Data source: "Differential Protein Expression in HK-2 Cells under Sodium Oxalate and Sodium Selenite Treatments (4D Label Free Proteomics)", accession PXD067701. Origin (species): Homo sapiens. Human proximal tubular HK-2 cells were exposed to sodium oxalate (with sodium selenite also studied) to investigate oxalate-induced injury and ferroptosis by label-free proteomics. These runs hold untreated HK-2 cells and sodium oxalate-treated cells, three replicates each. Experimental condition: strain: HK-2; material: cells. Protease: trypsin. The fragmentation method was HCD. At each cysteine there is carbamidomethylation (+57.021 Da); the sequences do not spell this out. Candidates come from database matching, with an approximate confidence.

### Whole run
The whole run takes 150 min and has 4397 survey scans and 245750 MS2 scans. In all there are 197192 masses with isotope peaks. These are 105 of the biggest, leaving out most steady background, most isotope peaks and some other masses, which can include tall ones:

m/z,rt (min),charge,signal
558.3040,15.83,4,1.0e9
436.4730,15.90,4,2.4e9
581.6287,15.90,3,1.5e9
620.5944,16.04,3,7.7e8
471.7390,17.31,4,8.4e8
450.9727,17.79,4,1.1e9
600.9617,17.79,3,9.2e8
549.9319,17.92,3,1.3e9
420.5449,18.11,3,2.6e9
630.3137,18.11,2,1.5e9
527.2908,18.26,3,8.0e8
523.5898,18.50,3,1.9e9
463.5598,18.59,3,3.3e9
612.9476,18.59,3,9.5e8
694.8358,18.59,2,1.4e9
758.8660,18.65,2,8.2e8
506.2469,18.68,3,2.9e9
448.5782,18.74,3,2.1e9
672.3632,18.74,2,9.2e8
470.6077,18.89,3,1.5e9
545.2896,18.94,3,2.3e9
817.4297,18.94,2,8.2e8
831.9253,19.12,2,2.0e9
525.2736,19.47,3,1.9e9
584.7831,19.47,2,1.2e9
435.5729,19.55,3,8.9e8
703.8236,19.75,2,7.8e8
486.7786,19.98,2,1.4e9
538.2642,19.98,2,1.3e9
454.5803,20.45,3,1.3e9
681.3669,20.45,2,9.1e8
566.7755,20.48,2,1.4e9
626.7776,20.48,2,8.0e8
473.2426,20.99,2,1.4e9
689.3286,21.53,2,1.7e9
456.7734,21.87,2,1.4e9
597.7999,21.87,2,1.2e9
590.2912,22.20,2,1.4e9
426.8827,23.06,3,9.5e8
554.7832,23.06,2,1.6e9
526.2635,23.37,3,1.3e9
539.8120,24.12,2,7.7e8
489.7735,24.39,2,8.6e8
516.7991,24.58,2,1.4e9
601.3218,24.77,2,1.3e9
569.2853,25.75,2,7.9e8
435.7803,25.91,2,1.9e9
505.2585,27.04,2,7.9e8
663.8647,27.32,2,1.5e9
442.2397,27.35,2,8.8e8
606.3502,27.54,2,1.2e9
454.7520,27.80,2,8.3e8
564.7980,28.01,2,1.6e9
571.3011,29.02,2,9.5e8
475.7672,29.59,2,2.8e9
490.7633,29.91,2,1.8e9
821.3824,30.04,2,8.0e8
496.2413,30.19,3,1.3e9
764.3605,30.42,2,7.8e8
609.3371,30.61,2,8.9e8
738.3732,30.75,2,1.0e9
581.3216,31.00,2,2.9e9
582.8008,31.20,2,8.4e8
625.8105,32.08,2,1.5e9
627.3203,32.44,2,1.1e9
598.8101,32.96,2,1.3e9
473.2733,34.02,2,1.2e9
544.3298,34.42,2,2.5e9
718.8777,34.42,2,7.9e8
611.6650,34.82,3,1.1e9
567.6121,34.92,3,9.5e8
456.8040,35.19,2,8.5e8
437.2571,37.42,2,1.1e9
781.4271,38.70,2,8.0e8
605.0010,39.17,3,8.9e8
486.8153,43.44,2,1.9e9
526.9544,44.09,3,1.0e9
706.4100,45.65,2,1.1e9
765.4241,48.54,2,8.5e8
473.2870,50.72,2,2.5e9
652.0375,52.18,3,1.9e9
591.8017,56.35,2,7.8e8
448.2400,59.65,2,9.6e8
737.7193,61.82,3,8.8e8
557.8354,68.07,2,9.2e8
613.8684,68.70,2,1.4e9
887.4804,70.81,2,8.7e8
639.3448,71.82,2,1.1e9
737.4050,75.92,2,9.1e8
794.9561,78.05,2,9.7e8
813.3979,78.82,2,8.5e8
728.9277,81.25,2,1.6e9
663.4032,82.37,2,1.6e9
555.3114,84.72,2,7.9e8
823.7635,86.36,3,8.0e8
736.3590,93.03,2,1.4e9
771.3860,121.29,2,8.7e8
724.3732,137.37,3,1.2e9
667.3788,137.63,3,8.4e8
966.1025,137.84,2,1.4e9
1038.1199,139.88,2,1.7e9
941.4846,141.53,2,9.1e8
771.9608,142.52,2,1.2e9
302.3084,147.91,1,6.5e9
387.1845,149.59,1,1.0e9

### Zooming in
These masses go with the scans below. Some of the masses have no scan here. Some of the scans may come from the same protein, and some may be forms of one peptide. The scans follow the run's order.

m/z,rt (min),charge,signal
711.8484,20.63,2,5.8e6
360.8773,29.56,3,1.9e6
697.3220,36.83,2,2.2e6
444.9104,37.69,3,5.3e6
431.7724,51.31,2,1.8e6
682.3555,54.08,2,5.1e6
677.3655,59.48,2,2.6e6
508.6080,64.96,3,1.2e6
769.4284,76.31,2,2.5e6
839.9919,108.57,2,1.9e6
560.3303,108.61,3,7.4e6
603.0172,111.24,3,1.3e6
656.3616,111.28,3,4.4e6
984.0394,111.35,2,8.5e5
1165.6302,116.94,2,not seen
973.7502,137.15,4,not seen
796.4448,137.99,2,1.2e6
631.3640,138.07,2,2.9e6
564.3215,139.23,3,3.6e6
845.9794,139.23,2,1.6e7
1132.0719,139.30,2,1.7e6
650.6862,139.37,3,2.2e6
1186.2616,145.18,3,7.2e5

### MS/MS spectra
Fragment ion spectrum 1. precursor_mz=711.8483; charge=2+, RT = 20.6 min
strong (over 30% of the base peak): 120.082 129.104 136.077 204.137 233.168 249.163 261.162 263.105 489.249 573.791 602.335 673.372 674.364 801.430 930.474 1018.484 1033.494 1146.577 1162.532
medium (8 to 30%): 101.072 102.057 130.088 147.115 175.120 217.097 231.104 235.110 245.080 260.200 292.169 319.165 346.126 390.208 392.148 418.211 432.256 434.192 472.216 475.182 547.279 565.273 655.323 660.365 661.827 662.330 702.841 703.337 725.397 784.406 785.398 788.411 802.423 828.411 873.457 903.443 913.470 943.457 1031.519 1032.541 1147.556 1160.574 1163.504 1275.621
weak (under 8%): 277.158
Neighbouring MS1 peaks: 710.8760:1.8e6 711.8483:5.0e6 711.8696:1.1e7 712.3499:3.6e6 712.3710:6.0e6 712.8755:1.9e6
Best hit: FLECAQNQGDIK - 0.99
Peak annotations:
m/z 147.12: y(1)
m/z 260.20: y(2)
m/z 432.26: y(4)
m/z 802.42: y(7)
m/z 873.46: y(8)
m/z 1033.49: y(9)
m/z 1162.53: y(10)
m/z 1275.62: y(11)
m/z 261.16: b(2)
m/z 390.21: b(3)
m/z 1163.50: b(10)
m/z 129.10: y(1)-H2O
m/z 130.09: y(1)-NH3
m/z 784.41: y(7)-H2O
m/z 233.17: a(2)
m/z 702.84: precursor-H2O++
m/z 703.34: precursor-NH3++
m/z 101.07: imm Q
m/z 102.06: imm E
m/z 120.08: imm F

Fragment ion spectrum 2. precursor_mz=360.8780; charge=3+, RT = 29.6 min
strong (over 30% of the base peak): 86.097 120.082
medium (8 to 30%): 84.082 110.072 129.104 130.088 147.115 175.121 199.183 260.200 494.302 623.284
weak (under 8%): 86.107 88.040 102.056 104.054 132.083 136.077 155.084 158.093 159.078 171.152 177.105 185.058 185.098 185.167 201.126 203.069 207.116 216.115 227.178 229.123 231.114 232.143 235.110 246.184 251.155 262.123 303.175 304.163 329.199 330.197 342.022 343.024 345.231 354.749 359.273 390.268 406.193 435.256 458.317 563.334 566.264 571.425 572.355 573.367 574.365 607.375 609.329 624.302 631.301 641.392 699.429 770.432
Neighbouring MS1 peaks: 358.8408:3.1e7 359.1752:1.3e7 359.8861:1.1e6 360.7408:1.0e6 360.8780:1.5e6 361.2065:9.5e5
Best hit: DDAAHLVVLK - 0.99
Peak annotations:
m/z 147.12: y(1)
m/z 260.20: y(2)
m/z 359.27: y(3)
m/z 571.43: y(5)
m/z 354.75: y(6)++
m/z 390.27: y(7)++
m/z 623.28: b(6)
m/z 129.10: y(1)-H2O
m/z 130.09: y(1)-NH3
m/z 88.04: a(1)
m/z 203.07: a(2)
m/z 251.16: int. HL
m/z 84.08: imm K-NH3
m/z 86.10: imm L/I
m/z 110.07: imm H

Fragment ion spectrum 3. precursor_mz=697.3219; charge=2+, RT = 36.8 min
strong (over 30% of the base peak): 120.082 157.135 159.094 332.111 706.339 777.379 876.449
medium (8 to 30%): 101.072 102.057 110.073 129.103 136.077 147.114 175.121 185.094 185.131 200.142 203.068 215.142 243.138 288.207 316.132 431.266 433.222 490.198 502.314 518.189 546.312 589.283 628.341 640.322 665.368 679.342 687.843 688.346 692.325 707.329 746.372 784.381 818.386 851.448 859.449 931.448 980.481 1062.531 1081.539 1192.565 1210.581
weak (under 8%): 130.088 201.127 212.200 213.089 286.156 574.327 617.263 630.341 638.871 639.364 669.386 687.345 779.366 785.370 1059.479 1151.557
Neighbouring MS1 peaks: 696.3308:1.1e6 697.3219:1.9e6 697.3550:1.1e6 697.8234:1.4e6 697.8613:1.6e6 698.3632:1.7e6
Best hit: SDEWVACLGSNR - 0.99
Peak annotations:
m/z 175.12: y(1)
m/z 433.22: y(4)
m/z 546.31: y(5)
m/z 706.34: y(6)
m/z 777.38: y(7)
m/z 876.45: y(8)
m/z 1062.53: y(9)
m/z 203.07: b(2)
m/z 332.11: b(3)
m/z 518.19: b(4)
m/z 617.26: b(5)
m/z 490.20: a(4)
m/z 102.06: imm E
m/z 159.09: imm W

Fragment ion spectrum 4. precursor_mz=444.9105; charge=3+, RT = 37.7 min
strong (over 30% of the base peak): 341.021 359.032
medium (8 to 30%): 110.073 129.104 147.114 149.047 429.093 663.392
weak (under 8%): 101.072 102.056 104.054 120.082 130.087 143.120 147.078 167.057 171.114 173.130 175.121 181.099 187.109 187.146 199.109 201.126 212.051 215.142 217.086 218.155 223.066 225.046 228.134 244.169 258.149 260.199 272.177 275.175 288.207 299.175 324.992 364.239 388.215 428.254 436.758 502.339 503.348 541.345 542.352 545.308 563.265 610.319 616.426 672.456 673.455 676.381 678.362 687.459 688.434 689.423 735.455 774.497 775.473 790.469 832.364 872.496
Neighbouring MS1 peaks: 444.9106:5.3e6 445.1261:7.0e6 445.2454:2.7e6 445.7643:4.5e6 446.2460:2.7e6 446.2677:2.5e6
Best hit: ISEMHSFIQIK - 0.90
Peak annotations:
m/z 147.11: y(1)
m/z 260.20: y(2)
m/z 735.46: y(6)
m/z 872.50: y(7)
m/z 436.76: y(7)++
m/z 610.32: y(10)++
m/z 201.13: b(2)
m/z 832.36: b(7)
m/z 129.10: y(1)-H2O
m/z 130.09: y(1)-NH3
m/z 173.13: a(2)
m/z 101.07: imm Q
m/z 102.06: imm E
m/z 104.05: imm M
m/z 110.07: imm H
m/z 120.08: imm F

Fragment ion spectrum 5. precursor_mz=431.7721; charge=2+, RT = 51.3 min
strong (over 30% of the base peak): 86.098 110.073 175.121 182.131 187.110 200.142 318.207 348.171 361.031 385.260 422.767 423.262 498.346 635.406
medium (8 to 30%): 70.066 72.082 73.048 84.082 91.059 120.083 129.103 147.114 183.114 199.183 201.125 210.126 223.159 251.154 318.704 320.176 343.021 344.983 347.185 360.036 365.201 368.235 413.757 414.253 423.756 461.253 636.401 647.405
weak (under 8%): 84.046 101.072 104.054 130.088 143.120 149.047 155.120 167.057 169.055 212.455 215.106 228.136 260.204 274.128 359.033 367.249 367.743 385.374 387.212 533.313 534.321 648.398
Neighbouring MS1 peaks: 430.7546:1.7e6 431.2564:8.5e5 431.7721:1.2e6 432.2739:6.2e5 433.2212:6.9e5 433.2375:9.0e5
Best hit: QVHLPLR - 0.98
Peak annotations:
m/z 175.12: y(1)
m/z 385.26: y(3)
m/z 498.35: y(4)
m/z 635.41: y(5)
m/z 318.21: y(5)++
m/z 367.74: y(6)++
m/z 228.14: b(2)
m/z 365.20: b(3)
m/z 367.25: y(3)-H2O
m/z 368.24: y(3)-NH3
m/z 210.13: b(2)-H2O
m/z 347.19: b(3)-H2O
m/z 348.17: b(3)-NH3
m/z 461.25: b(4)-NH3
m/z 101.07: a(1)
m/z 200.14: a(2)
m/z 422.77: precursor-H2O++
m/z 423.26: precursor-NH3++
m/z 223.16: int. HL-CO
m/z 251.15: int. HL
m/z 70.07: imm P
m/z 72.08: imm V
m/z 84.05: imm Q-NH3
m/z 86.10: imm L/I
m/z 110.07: imm H

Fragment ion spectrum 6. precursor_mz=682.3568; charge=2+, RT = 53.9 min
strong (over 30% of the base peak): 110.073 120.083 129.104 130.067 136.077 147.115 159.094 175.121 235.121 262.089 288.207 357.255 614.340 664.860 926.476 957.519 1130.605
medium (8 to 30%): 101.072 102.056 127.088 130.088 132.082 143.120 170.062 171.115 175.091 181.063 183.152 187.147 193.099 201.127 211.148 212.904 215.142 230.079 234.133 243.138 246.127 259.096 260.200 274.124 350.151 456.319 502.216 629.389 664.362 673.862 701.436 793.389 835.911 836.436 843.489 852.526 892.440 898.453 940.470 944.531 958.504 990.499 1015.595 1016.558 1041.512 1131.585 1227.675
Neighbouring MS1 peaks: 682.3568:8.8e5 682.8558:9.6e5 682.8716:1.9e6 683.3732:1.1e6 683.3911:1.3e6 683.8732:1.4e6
Best hit: GYWNQQMVPIK - 0.99
Peak annotations:
m/z 147.12: y(1)
m/z 260.20: y(2)
m/z 357.26: y(3)
m/z 456.32: y(4)
m/z 843.49: y(7)
m/z 957.52: y(8)
m/z 129.10: y(1)-H2O
m/z 130.09: y(1)-NH3
m/z 193.10: a(2)
m/z 502.22: int. NQQM
m/z 101.07: imm Q
m/z 136.08: imm Y
m/z 159.09: imm W

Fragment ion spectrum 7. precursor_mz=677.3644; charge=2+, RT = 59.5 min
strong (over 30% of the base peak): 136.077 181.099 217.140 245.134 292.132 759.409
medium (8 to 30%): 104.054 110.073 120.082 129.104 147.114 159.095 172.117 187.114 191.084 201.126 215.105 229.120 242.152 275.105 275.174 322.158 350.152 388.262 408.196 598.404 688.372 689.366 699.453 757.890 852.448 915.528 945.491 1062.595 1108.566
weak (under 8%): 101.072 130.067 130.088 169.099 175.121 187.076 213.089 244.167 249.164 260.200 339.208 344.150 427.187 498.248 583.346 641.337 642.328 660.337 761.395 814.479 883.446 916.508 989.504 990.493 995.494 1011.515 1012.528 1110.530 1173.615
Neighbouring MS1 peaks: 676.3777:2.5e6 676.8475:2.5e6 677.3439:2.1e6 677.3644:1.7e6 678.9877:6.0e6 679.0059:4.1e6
Best hit: YQFTDTPLQIK - 0.99
Peak annotations:
m/z 147.11: y(1)
m/z 260.20: y(2)
m/z 388.26: y(3)
m/z 598.40: y(5)
m/z 699.45: y(6)
m/z 814.48: y(7)
m/z 915.53: y(8)
m/z 1062.60: y(9)
m/z 292.13: b(2)
m/z 129.10: y(1)-H2O
m/z 130.09: y(1)-NH3
m/z 1173.62: y(10)-NH3
m/z 275.11: b(2)-NH3
m/z 339.21: int. PLQ
m/z 101.07: imm Q
m/z 120.08: imm F
m/z 136.08: imm Y

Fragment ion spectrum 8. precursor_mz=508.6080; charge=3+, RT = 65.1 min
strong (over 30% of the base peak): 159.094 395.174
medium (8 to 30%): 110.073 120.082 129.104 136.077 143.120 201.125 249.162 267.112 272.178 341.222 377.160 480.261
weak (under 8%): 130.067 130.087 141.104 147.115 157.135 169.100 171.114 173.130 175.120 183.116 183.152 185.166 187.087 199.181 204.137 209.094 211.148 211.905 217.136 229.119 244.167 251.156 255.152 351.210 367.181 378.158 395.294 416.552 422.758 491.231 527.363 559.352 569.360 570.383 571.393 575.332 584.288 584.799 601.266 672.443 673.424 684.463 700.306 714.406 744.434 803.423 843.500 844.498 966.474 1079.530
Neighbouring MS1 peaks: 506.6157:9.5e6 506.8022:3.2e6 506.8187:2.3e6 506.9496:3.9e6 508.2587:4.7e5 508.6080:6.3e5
Best hit: YLPALDEFPHPPK - 0.90
Peak annotations:
m/z 147.12: y(1)
m/z 244.17: y(2)
m/z 341.22: y(3)
m/z 171.11: y(3)++
m/z 575.33: y(5)
m/z 966.47: y(8)
m/z 416.55: y(11)+++
m/z 129.10: y(1)-H2O
m/z 130.09: y(1)-NH3
m/z 249.16: a(2)
m/z 110.07: imm H
m/z 120.08: imm F
m/z 136.08: imm Y

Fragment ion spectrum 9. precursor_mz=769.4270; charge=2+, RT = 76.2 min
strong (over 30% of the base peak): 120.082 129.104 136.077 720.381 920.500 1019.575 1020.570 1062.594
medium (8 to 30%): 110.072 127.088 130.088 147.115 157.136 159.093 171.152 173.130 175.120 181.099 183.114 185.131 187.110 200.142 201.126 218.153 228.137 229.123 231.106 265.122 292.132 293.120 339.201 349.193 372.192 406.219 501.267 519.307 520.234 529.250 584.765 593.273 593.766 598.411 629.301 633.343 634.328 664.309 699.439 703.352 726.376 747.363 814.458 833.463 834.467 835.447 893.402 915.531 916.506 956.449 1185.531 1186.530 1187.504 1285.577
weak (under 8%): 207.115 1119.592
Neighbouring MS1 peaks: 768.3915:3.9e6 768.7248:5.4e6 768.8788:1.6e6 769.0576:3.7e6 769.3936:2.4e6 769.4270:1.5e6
Compared with scan 7, this peptide measures about 184.13 Da heavier. Recurring here: that scan's y(1), y(6), y(8) and y(9).
Best hit: IAYQFTDTPLQIK - 0.85
Peak annotations:
m/z 147.12: y(1)
m/z 699.44: y(6)
m/z 814.46: y(7)
m/z 915.53: y(8)
m/z 1062.59: y(9)
m/z 185.13: b(2)
m/z 129.10: y(1)-H2O
m/z 130.09: y(1)-NH3
m/z 157.14: a(2)
m/z 120.08: imm F
m/z 136.08: imm Y

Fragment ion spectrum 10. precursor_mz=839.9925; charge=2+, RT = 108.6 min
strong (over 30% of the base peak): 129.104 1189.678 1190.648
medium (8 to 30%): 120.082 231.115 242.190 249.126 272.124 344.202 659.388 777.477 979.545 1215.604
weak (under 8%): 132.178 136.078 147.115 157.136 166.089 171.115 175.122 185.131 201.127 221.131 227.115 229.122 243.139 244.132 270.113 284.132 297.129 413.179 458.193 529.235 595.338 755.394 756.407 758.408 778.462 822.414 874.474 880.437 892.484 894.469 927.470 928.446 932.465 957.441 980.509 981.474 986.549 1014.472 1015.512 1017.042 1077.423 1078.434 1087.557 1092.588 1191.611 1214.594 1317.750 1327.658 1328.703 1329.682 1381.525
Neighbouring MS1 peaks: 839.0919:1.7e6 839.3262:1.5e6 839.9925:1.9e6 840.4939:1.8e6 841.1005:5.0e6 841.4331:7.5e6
Best hit: FTLKPISDSVGVFLR - 0.99
Peak annotations:
m/z 175.12: y(1)
m/z 777.48: y(7)
m/z 892.48: y(8)
m/z 979.55: y(9)
m/z 1092.59: y(10)
m/z 1189.68: y(11)
m/z 595.34: y(11)++
m/z 1317.75: y(12)
m/z 659.39: y(12)++
m/z 249.13: b(2)
m/z 874.47: y(8)-H2O
m/z 231.12: b(2)-H2O
m/z 344.20: b(3)-H2O
m/z 221.13: a(2)
m/z 244.13: int. SVG
m/z 120.08: imm F

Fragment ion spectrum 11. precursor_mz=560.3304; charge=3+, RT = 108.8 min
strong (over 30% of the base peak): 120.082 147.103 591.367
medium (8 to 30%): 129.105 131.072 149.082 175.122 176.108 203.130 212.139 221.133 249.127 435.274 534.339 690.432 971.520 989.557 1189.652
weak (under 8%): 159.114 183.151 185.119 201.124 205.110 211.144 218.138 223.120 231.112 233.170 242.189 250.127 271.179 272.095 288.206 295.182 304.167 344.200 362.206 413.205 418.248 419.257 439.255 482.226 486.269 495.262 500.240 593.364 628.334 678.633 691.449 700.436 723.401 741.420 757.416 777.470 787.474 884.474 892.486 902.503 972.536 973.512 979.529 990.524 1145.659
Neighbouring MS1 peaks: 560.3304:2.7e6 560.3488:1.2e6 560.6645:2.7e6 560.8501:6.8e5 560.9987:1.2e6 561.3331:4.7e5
Same neutral mass as scan 10, at another charge and at about the same time. The peaks in common include that scan's b(2), y(1), y(7), y(8), y(9) and y(11).
Best hit: FTLKPISDSVGVFLR - 0.99
Peak annotations:
m/z 175.12: y(1)
m/z 288.21: y(2)
m/z 435.27: y(3)
m/z 218.14: y(3)++
m/z 534.34: y(4)
m/z 591.37: y(5)
m/z 690.43: y(6)
m/z 777.47: y(7)
m/z 892.49: y(8)
m/z 979.53: y(9)
m/z 1189.65: y(11)
m/z 249.13: b(2)
m/z 362.21: b(3)
m/z 700.44: b(6)
m/z 787.47: b(7)
m/z 902.50: b(8)
m/z 495.26: b(9)++
m/z 271.18: y(2)-NH3
m/z 418.25: y(3)-NH3
m/z 231.11: b(2)-H2O
m/z 344.20: b(3)-H2O
m/z 884.47: b(8)-H2O
m/z 971.52: b(9)-H2O
m/z 486.27: b(9)-H2O++
m/z 221.13: a(2)
m/z 183.15: int. PI-CO
m/z 201.12: int. IS
m/z 211.14: int. PI
m/z 242.19: int. LK
m/z 304.17: int. GVF
m/z 413.21: int. PISD
m/z 500.24: int. PISDS
m/z 120.08: imm F

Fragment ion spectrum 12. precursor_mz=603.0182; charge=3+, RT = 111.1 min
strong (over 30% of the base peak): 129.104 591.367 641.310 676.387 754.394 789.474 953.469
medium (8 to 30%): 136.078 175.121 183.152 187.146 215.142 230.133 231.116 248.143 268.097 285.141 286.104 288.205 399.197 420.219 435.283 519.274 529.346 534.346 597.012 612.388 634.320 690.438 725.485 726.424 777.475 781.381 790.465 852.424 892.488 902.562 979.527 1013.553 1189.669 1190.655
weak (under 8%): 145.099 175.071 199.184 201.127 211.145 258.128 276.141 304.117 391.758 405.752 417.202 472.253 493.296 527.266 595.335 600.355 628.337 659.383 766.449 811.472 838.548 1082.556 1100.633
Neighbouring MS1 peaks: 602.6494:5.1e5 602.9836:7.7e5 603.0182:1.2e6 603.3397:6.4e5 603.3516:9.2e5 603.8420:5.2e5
Compared with scan 10, the neutral mass is about 128.06 Da heavier. Shared peaks include scan 10's y(1), y(7), y(8), y(9), y(11), y(11)++ and y(12)++.
Best hit: QFTLKPISDSVGVFLR - 0.99
Peak annotations:
m/z 175.12: y(1)
m/z 288.21: y(2)
m/z 435.28: y(3)
m/z 534.35: y(4)
m/z 591.37: y(5)
m/z 690.44: y(6)
m/z 777.48: y(7)
m/z 892.49: y(8)
m/z 979.53: y(9)
m/z 1189.67: y(11)
m/z 595.34: y(11)++
m/z 659.38: y(12)++
m/z 766.45: y(14)++
m/z 276.14: b(2)
m/z 258.13: b(2)-H2O
m/z 472.25: b(4)-H2O
m/z 600.36: b(5)-H2O
m/z 811.47: b(7)-NH3
m/z 405.75: b(7)-H2O++
m/z 1013.55: b(9)-NH3
m/z 628.34: b(12)-H2O++
m/z 248.14: a(2)
m/z 597.01: precursor-H2O+++

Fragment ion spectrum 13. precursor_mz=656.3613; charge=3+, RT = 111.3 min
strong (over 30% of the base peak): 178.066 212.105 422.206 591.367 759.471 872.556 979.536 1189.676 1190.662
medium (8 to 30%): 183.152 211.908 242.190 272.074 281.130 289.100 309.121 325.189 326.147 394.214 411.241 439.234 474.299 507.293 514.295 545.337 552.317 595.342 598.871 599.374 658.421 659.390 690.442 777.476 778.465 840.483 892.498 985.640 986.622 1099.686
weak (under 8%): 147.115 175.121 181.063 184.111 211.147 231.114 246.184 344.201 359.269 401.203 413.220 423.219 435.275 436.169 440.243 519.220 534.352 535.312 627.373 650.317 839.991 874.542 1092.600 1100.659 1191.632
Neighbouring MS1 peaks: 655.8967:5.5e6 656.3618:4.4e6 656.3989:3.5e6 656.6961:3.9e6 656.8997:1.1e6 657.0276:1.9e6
Relative to scan 12, the neutral mass is about 160.03 Da heavier. Shared peaks include scan 12's y(5), y(6), y(7), y(8), y(9), y(11), y(11)++ and y(12)++. Moved by the same mass: that scan's b(2) to 436.17 (b(3) here).
Best hit: CQFTLKPISDSVGVFLR - 0.99
Peak annotations:
m/z 175.12: y(1)
m/z 435.28: y(3)
m/z 534.35: y(4)
m/z 591.37: y(5)
m/z 690.44: y(6)
m/z 777.48: y(7)
m/z 892.50: y(8)
m/z 979.54: y(9)
m/z 1092.60: y(10)
m/z 1189.68: y(11)
m/z 595.34: y(11)++
m/z 659.39: y(12)++
m/z 839.99: y(15)++
m/z 289.10: b(2)
m/z 436.17: b(3)
m/z 650.32: b(5)
m/z 759.47: y(7)-H2O
m/z 272.07: b(2)-NH3
Apparently also in the isolation window: GGPNIITLADIVK, charge 2, m/z 655.90; its peaks: y(1) 147.12, b(3) 212.11, y(2) 246.18, y(3) 359.27, b(5) 439.23, y(4) 474.30, y(5) 545.34, y(6) 658.42, y(8) 872.56, y(9) 985.64, y(10) 1099.69

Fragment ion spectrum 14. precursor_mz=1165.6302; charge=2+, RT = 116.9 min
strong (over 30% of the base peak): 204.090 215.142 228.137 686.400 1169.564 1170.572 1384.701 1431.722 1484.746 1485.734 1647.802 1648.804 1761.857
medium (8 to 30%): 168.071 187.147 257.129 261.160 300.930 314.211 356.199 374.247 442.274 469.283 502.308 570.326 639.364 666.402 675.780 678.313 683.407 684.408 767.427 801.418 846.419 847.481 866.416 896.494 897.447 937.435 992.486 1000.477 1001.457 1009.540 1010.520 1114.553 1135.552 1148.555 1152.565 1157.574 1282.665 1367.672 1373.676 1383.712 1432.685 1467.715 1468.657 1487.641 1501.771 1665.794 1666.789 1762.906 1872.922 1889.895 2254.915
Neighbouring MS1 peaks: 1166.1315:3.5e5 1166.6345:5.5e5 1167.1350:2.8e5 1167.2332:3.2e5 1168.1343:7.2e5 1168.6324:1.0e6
Best hit: TLVQQLYTTLCIEQHQLNK - 0.99
Peak annotations:
m/z 261.16: y(2)
m/z 374.25: y(3)
m/z 502.31: y(4)
m/z 639.36: y(5)
m/z 767.43: y(6)
m/z 1009.54: y(8)
m/z 1169.56: y(9)
m/z 1282.67: y(10)
m/z 1383.71: y(11)
m/z 1484.75: y(12)
m/z 1647.80: y(13)
m/z 215.14: b(2)
m/z 314.21: b(3)
m/z 442.27: b(4)
m/z 570.33: b(5)
m/z 683.41: b(6)
m/z 1152.57: y(9)-NH3
m/z 1467.72: y(12)-NH3
m/z 187.15: a(2)
m/z 469.28: int. LVQQ
m/z 1170.57: y(9) M+1

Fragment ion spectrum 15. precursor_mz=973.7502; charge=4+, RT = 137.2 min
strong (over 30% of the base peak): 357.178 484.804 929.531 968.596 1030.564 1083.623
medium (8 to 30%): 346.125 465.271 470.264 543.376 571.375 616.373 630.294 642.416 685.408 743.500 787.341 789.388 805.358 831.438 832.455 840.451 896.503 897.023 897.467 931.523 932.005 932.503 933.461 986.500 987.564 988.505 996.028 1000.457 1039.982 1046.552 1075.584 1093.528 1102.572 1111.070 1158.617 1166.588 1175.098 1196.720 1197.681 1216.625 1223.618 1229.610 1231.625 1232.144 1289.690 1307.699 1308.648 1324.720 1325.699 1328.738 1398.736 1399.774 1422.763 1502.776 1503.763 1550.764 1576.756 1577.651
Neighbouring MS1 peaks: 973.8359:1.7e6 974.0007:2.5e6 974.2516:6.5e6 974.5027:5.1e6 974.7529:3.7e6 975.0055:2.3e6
Best hit: DLQLCSETASGVDVGGQHEWGELVQLDPQTVGVIVR - 0.60
Peak annotations:
m/z 968.60: y(9)
m/z 484.80: y(9)++
m/z 1083.62: y(10)
m/z 1196.72: y(11)
m/z 357.18: b(3)
m/z 470.26: b(4)
m/z 630.29: b(5)
m/z 1307.70: y(24)-NH3++
m/z 1000.46: b(9)-H2O

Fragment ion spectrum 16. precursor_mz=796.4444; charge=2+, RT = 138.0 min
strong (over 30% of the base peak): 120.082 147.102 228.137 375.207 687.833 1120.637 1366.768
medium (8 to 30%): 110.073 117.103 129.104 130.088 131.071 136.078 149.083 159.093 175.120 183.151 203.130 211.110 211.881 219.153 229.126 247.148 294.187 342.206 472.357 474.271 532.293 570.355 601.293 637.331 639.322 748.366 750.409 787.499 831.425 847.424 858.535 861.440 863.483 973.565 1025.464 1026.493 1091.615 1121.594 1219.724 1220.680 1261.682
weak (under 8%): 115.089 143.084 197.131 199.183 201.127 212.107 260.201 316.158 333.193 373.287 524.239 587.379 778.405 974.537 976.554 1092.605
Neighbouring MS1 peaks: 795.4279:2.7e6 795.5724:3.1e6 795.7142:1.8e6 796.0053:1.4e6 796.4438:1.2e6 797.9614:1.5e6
Best hit: AASTGIDLLLLDDFK - 0.95
Peak annotations:
m/z 294.19: y(2)
m/z 524.24: y(4)
m/z 637.33: y(5)
m/z 750.41: y(6)
m/z 863.48: y(7)
m/z 976.55: y(8)
m/z 1091.62: y(9)
m/z 1261.68: y(11)
m/z 143.08: b(2)
m/z 129.10: y(1)-H2O
m/z 130.09: y(1)-NH3
m/z 212.11: b(3)-H2O
m/z 115.09: a(2)
m/z 120.08: imm F

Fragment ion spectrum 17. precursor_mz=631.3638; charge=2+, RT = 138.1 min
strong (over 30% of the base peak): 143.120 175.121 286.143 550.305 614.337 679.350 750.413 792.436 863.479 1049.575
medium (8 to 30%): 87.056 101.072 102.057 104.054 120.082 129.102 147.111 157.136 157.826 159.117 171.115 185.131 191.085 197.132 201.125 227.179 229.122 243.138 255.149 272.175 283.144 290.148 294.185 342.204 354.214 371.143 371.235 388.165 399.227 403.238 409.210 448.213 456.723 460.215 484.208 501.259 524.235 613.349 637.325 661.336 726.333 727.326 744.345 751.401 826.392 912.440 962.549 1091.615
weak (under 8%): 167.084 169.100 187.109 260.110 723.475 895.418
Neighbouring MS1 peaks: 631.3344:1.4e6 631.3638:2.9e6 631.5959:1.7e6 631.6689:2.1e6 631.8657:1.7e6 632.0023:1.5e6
Against scan 16, the neutral mass is about 330.16 Da lighter. Shared peaks include scan 16's y(2), y(4), y(5), y(6), y(7) and y(9).
Best hit: GIDLLLLDDFK - 0.99
Peak annotations:
m/z 147.11: y(1)
m/z 294.19: y(2)
m/z 409.21: y(3)
m/z 524.24: y(4)
m/z 637.33: y(5)
m/z 750.41: y(6)
m/z 863.48: y(7)
m/z 1091.62: y(9)
m/z 171.12: b(2)
m/z 286.14: b(3)
m/z 399.23: b(4)
m/z 129.10: y(1)-H2O
m/z 143.12: a(2)
m/z 371.24: a(4)
m/z 342.20: int. IDL
m/z 120.08: imm F

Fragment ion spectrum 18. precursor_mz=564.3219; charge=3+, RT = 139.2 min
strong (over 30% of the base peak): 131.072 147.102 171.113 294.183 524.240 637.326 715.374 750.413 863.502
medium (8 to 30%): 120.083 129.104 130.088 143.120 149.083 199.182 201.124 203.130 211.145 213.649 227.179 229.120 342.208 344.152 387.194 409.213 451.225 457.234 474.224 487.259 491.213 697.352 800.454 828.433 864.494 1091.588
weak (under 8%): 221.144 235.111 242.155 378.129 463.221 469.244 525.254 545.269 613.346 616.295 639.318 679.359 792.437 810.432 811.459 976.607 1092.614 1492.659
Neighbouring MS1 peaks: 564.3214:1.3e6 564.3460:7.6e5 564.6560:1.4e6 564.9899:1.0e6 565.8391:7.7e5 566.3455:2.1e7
Relative to scan 16, the neutral mass is about 99.07 Da heavier. Recurring here: that scan's y(2), y(4), y(5), y(6) and y(7). Shifted by that mass: that scan's b(2) to 242.16 (b(3) here).
Best hit: VAASTGIDLLLLDDFK - 0.99
Peak annotations:
m/z 294.18: y(2)
m/z 409.21: y(3)
m/z 524.24: y(4)
m/z 637.33: y(5)
m/z 750.41: y(6)
m/z 863.50: y(7)
m/z 1091.59: y(9)
m/z 171.11: b(2)
m/z 242.16: b(3)
m/z 487.26: b(6)
m/z 715.37: b(8)
m/z 828.43: b(9)
m/z 129.10: y(1)-H2O
m/z 130.09: y(1)-NH3
m/z 469.24: b(6)-H2O
m/z 697.35: b(8)-H2O
m/z 810.43: b(9)-H2O
m/z 143.12: a(2)
m/z 800.45: a(9)
m/z 199.18: int. LL-CO
m/z 201.12: int. ID-CO
m/z 227.18: int. LL
m/z 229.12: int. ID
m/z 342.21: int. IDL
m/z 387.19: int. TGID
m/z 457.23: int. LLDD
m/z 120.08: imm F

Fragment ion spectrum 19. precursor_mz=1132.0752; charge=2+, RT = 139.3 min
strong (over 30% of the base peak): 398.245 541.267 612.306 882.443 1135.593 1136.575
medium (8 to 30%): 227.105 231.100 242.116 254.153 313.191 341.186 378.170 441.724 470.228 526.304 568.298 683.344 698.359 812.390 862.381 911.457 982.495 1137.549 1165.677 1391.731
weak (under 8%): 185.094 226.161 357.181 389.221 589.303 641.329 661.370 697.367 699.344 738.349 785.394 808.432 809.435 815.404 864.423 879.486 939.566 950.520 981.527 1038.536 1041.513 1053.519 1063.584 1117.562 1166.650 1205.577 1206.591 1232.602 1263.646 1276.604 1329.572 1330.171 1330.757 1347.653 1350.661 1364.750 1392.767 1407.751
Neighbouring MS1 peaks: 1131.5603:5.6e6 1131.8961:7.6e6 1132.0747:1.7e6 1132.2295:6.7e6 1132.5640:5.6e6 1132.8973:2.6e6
Best hit: TEFLSFMNTELAAFTK[Carbamyl]NQK - 0.25; TEFLSFMNTELAAFTKNQK[Carbamyl] - 0.10
Peak annotations (best match):
m/z 389.22: y(3)
m/z 661.37: y(5)
m/z 808.43: y(6)
m/z 879.49: y(7)
m/z 950.52: y(8)
m/z 1063.58: y(9)
m/z 1407.75: y(12)
m/z 231.10: b(2)
m/z 378.17: b(3)

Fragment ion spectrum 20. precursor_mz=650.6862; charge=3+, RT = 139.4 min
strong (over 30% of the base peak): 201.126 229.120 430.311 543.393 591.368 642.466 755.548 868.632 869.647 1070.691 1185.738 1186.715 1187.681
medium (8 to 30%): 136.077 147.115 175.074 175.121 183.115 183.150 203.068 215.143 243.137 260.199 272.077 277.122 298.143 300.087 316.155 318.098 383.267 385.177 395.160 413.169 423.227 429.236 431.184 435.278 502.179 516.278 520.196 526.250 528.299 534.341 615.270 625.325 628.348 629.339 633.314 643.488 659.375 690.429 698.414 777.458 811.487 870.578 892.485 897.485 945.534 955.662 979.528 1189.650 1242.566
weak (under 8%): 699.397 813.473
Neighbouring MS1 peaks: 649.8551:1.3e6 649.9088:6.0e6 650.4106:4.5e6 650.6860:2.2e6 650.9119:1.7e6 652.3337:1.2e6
Compared with scan 13, the neutral mass is about 17.03 Da lighter. Shared peaks include scan 13's y(4), y(5), y(6), y(7), y(8), y(9), y(11) and y(12)++.
Best hit: CQ[Ammonia-loss]FTLKPISDSVGVFLR - 0.70
Peak annotations:
m/z 175.12: y(1)
m/z 435.28: y(3)
m/z 534.34: y(4)
m/z 591.37: y(5)
m/z 690.43: y(6)
m/z 777.46: y(7)
m/z 892.49: y(8)
m/z 979.53: y(9)
m/z 1189.65: y(11)
m/z 659.38: y(12)++
m/z 520.20: b(4)
m/z 502.18: b(4)-H2O
m/z 615.27: b(5)-H2O
m/z 1242.57: b(11)-H2O

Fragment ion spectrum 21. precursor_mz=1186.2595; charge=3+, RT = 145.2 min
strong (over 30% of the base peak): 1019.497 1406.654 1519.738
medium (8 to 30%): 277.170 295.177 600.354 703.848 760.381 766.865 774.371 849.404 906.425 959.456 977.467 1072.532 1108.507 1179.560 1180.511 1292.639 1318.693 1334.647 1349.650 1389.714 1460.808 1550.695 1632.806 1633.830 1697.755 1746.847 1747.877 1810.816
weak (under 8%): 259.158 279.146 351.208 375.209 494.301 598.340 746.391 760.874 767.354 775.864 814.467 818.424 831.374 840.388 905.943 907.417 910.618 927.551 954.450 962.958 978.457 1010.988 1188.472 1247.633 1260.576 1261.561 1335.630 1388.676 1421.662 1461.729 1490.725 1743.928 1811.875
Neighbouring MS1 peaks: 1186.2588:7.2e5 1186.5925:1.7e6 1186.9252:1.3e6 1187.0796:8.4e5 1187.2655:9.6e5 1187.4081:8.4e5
Best hit: KLDTNSDGQLDFSEFLNLIGGLAMACHDSFLK - 0.99
Peak annotations:
m/z 494.30: y(4)
m/z 746.39: y(6)
m/z 906.43: y(7)
m/z 977.47: y(8)
m/z 1108.51: y(9)
m/z 1179.56: y(10)
m/z 1292.64: y(11)
m/z 1349.65: y(12)
m/z 1406.65: y(13)
m/z 703.85: y(13)++
m/z 1519.74: y(14)
m/z 760.38: y(14)++
m/z 1632.81: y(15)
m/z 1746.85: y(16)
m/z 774.37: b(7)
m/z 831.37: b(8)
m/z 959.46: b(9)
m/z 1072.53: b(10)
m/z 1334.65: b(12)
m/z 1421.66: b(13)
m/z 1550.70: b(14)
m/z 775.86: b(14)++
m/z 1697.76: b(15)
m/z 849.40: b(15)++
m/z 1810.82: b(16)
m/z 905.94: b(16)++
m/z 962.96: b(17)++
m/z 1019.50: b(18)++
m/z 1388.68: y(13)-H2O
m/z 766.87: b(14)-H2O++
m/z 767.35: b(14)-NH3++
m/z 840.39: b(15)-H2O++
m/z 954.45: b(17)-NH3++
m/z 1010.99: b(18)-NH3++
m/z 375.21: int. FLN

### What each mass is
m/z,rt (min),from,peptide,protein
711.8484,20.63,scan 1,FLECAQNQGDIK,CHCHD2 (or a close relative)
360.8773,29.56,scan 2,DDAAHLVVLK,CCM2
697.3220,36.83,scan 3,SDEWVACLGSNR,GEMIN4
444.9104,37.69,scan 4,ISEMHSFIQIK,IFI16
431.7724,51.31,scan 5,QVHLPLR,MCU
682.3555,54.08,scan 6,GYWNQQMVPIK,SUPT5H
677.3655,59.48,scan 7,YQFTDTPLQIK,SUPT5H
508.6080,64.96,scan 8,YLPALDEFPHPPK,GEMIN4
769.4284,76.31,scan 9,IAYQFTDTPLQIK,SUPT5H
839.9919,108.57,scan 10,FTLKPISDSVGVFLR,MCU
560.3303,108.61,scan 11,FTLKPISDSVGVFLR,MCU
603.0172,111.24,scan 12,QFTLKPISDSVGVFLR,MCU
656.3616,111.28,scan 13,CQFTLKPISDSVGVFLR,MCU
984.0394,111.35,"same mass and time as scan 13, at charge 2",CQFTLKPISDSVGVFLR,MCU
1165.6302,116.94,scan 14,TLVQQLYTTLCIEQHQLNK,MCU
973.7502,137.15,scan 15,DLQLCSETASGVDVGGQHEWGELVQLDPQTVGVIVR (uncertain),"SUPT5H, if the peptide is right"
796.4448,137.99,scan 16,AASTGIDLLLLDDFK,MCU
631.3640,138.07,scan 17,GIDLLLLDDFK,MCU
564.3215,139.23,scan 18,VAASTGIDLLLLDDFK,MCU
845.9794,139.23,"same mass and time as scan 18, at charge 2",VAASTGIDLLLLDDFK,MCU
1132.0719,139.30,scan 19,TEFLSFMNTELAAFTK[Carbamyl]NQK (only a guess),"S100A11, if the peptide is right"
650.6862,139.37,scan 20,CQ[Ammonia-loss]FTLKPISDSVGVFLR (uncertain),"MCU, if the peptide is right"
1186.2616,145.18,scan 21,KLDTNSDGQLDFSEFLNLIGGLAMACHDSFLK,S100A11

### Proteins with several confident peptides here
- Scans 3 and 8: 2 peptides of Gem-associated protein 4 (GEMIN4, P57678). These scans cover residues 189-201 and 434-445 of its 1058 residues.
- Scans 5, 10, 11, 12, 13, 14, 16, 17 and 18: 8 peptides of Calcium uniporter protein, mitochondrial (MCU, Q8NE86). These scans cover residues 97-113, 135-150, 181-199 and 339-345 of its 351 residues. Scan 20 may belong here too.
- Scans 6, 7 and 9: 3 peptides of Transcription elongation factor SPT5 (SUPT5H, O00267). These scans cover residues 201-213 and 248-258 of its 1087 residues. Scan 15 may belong here too.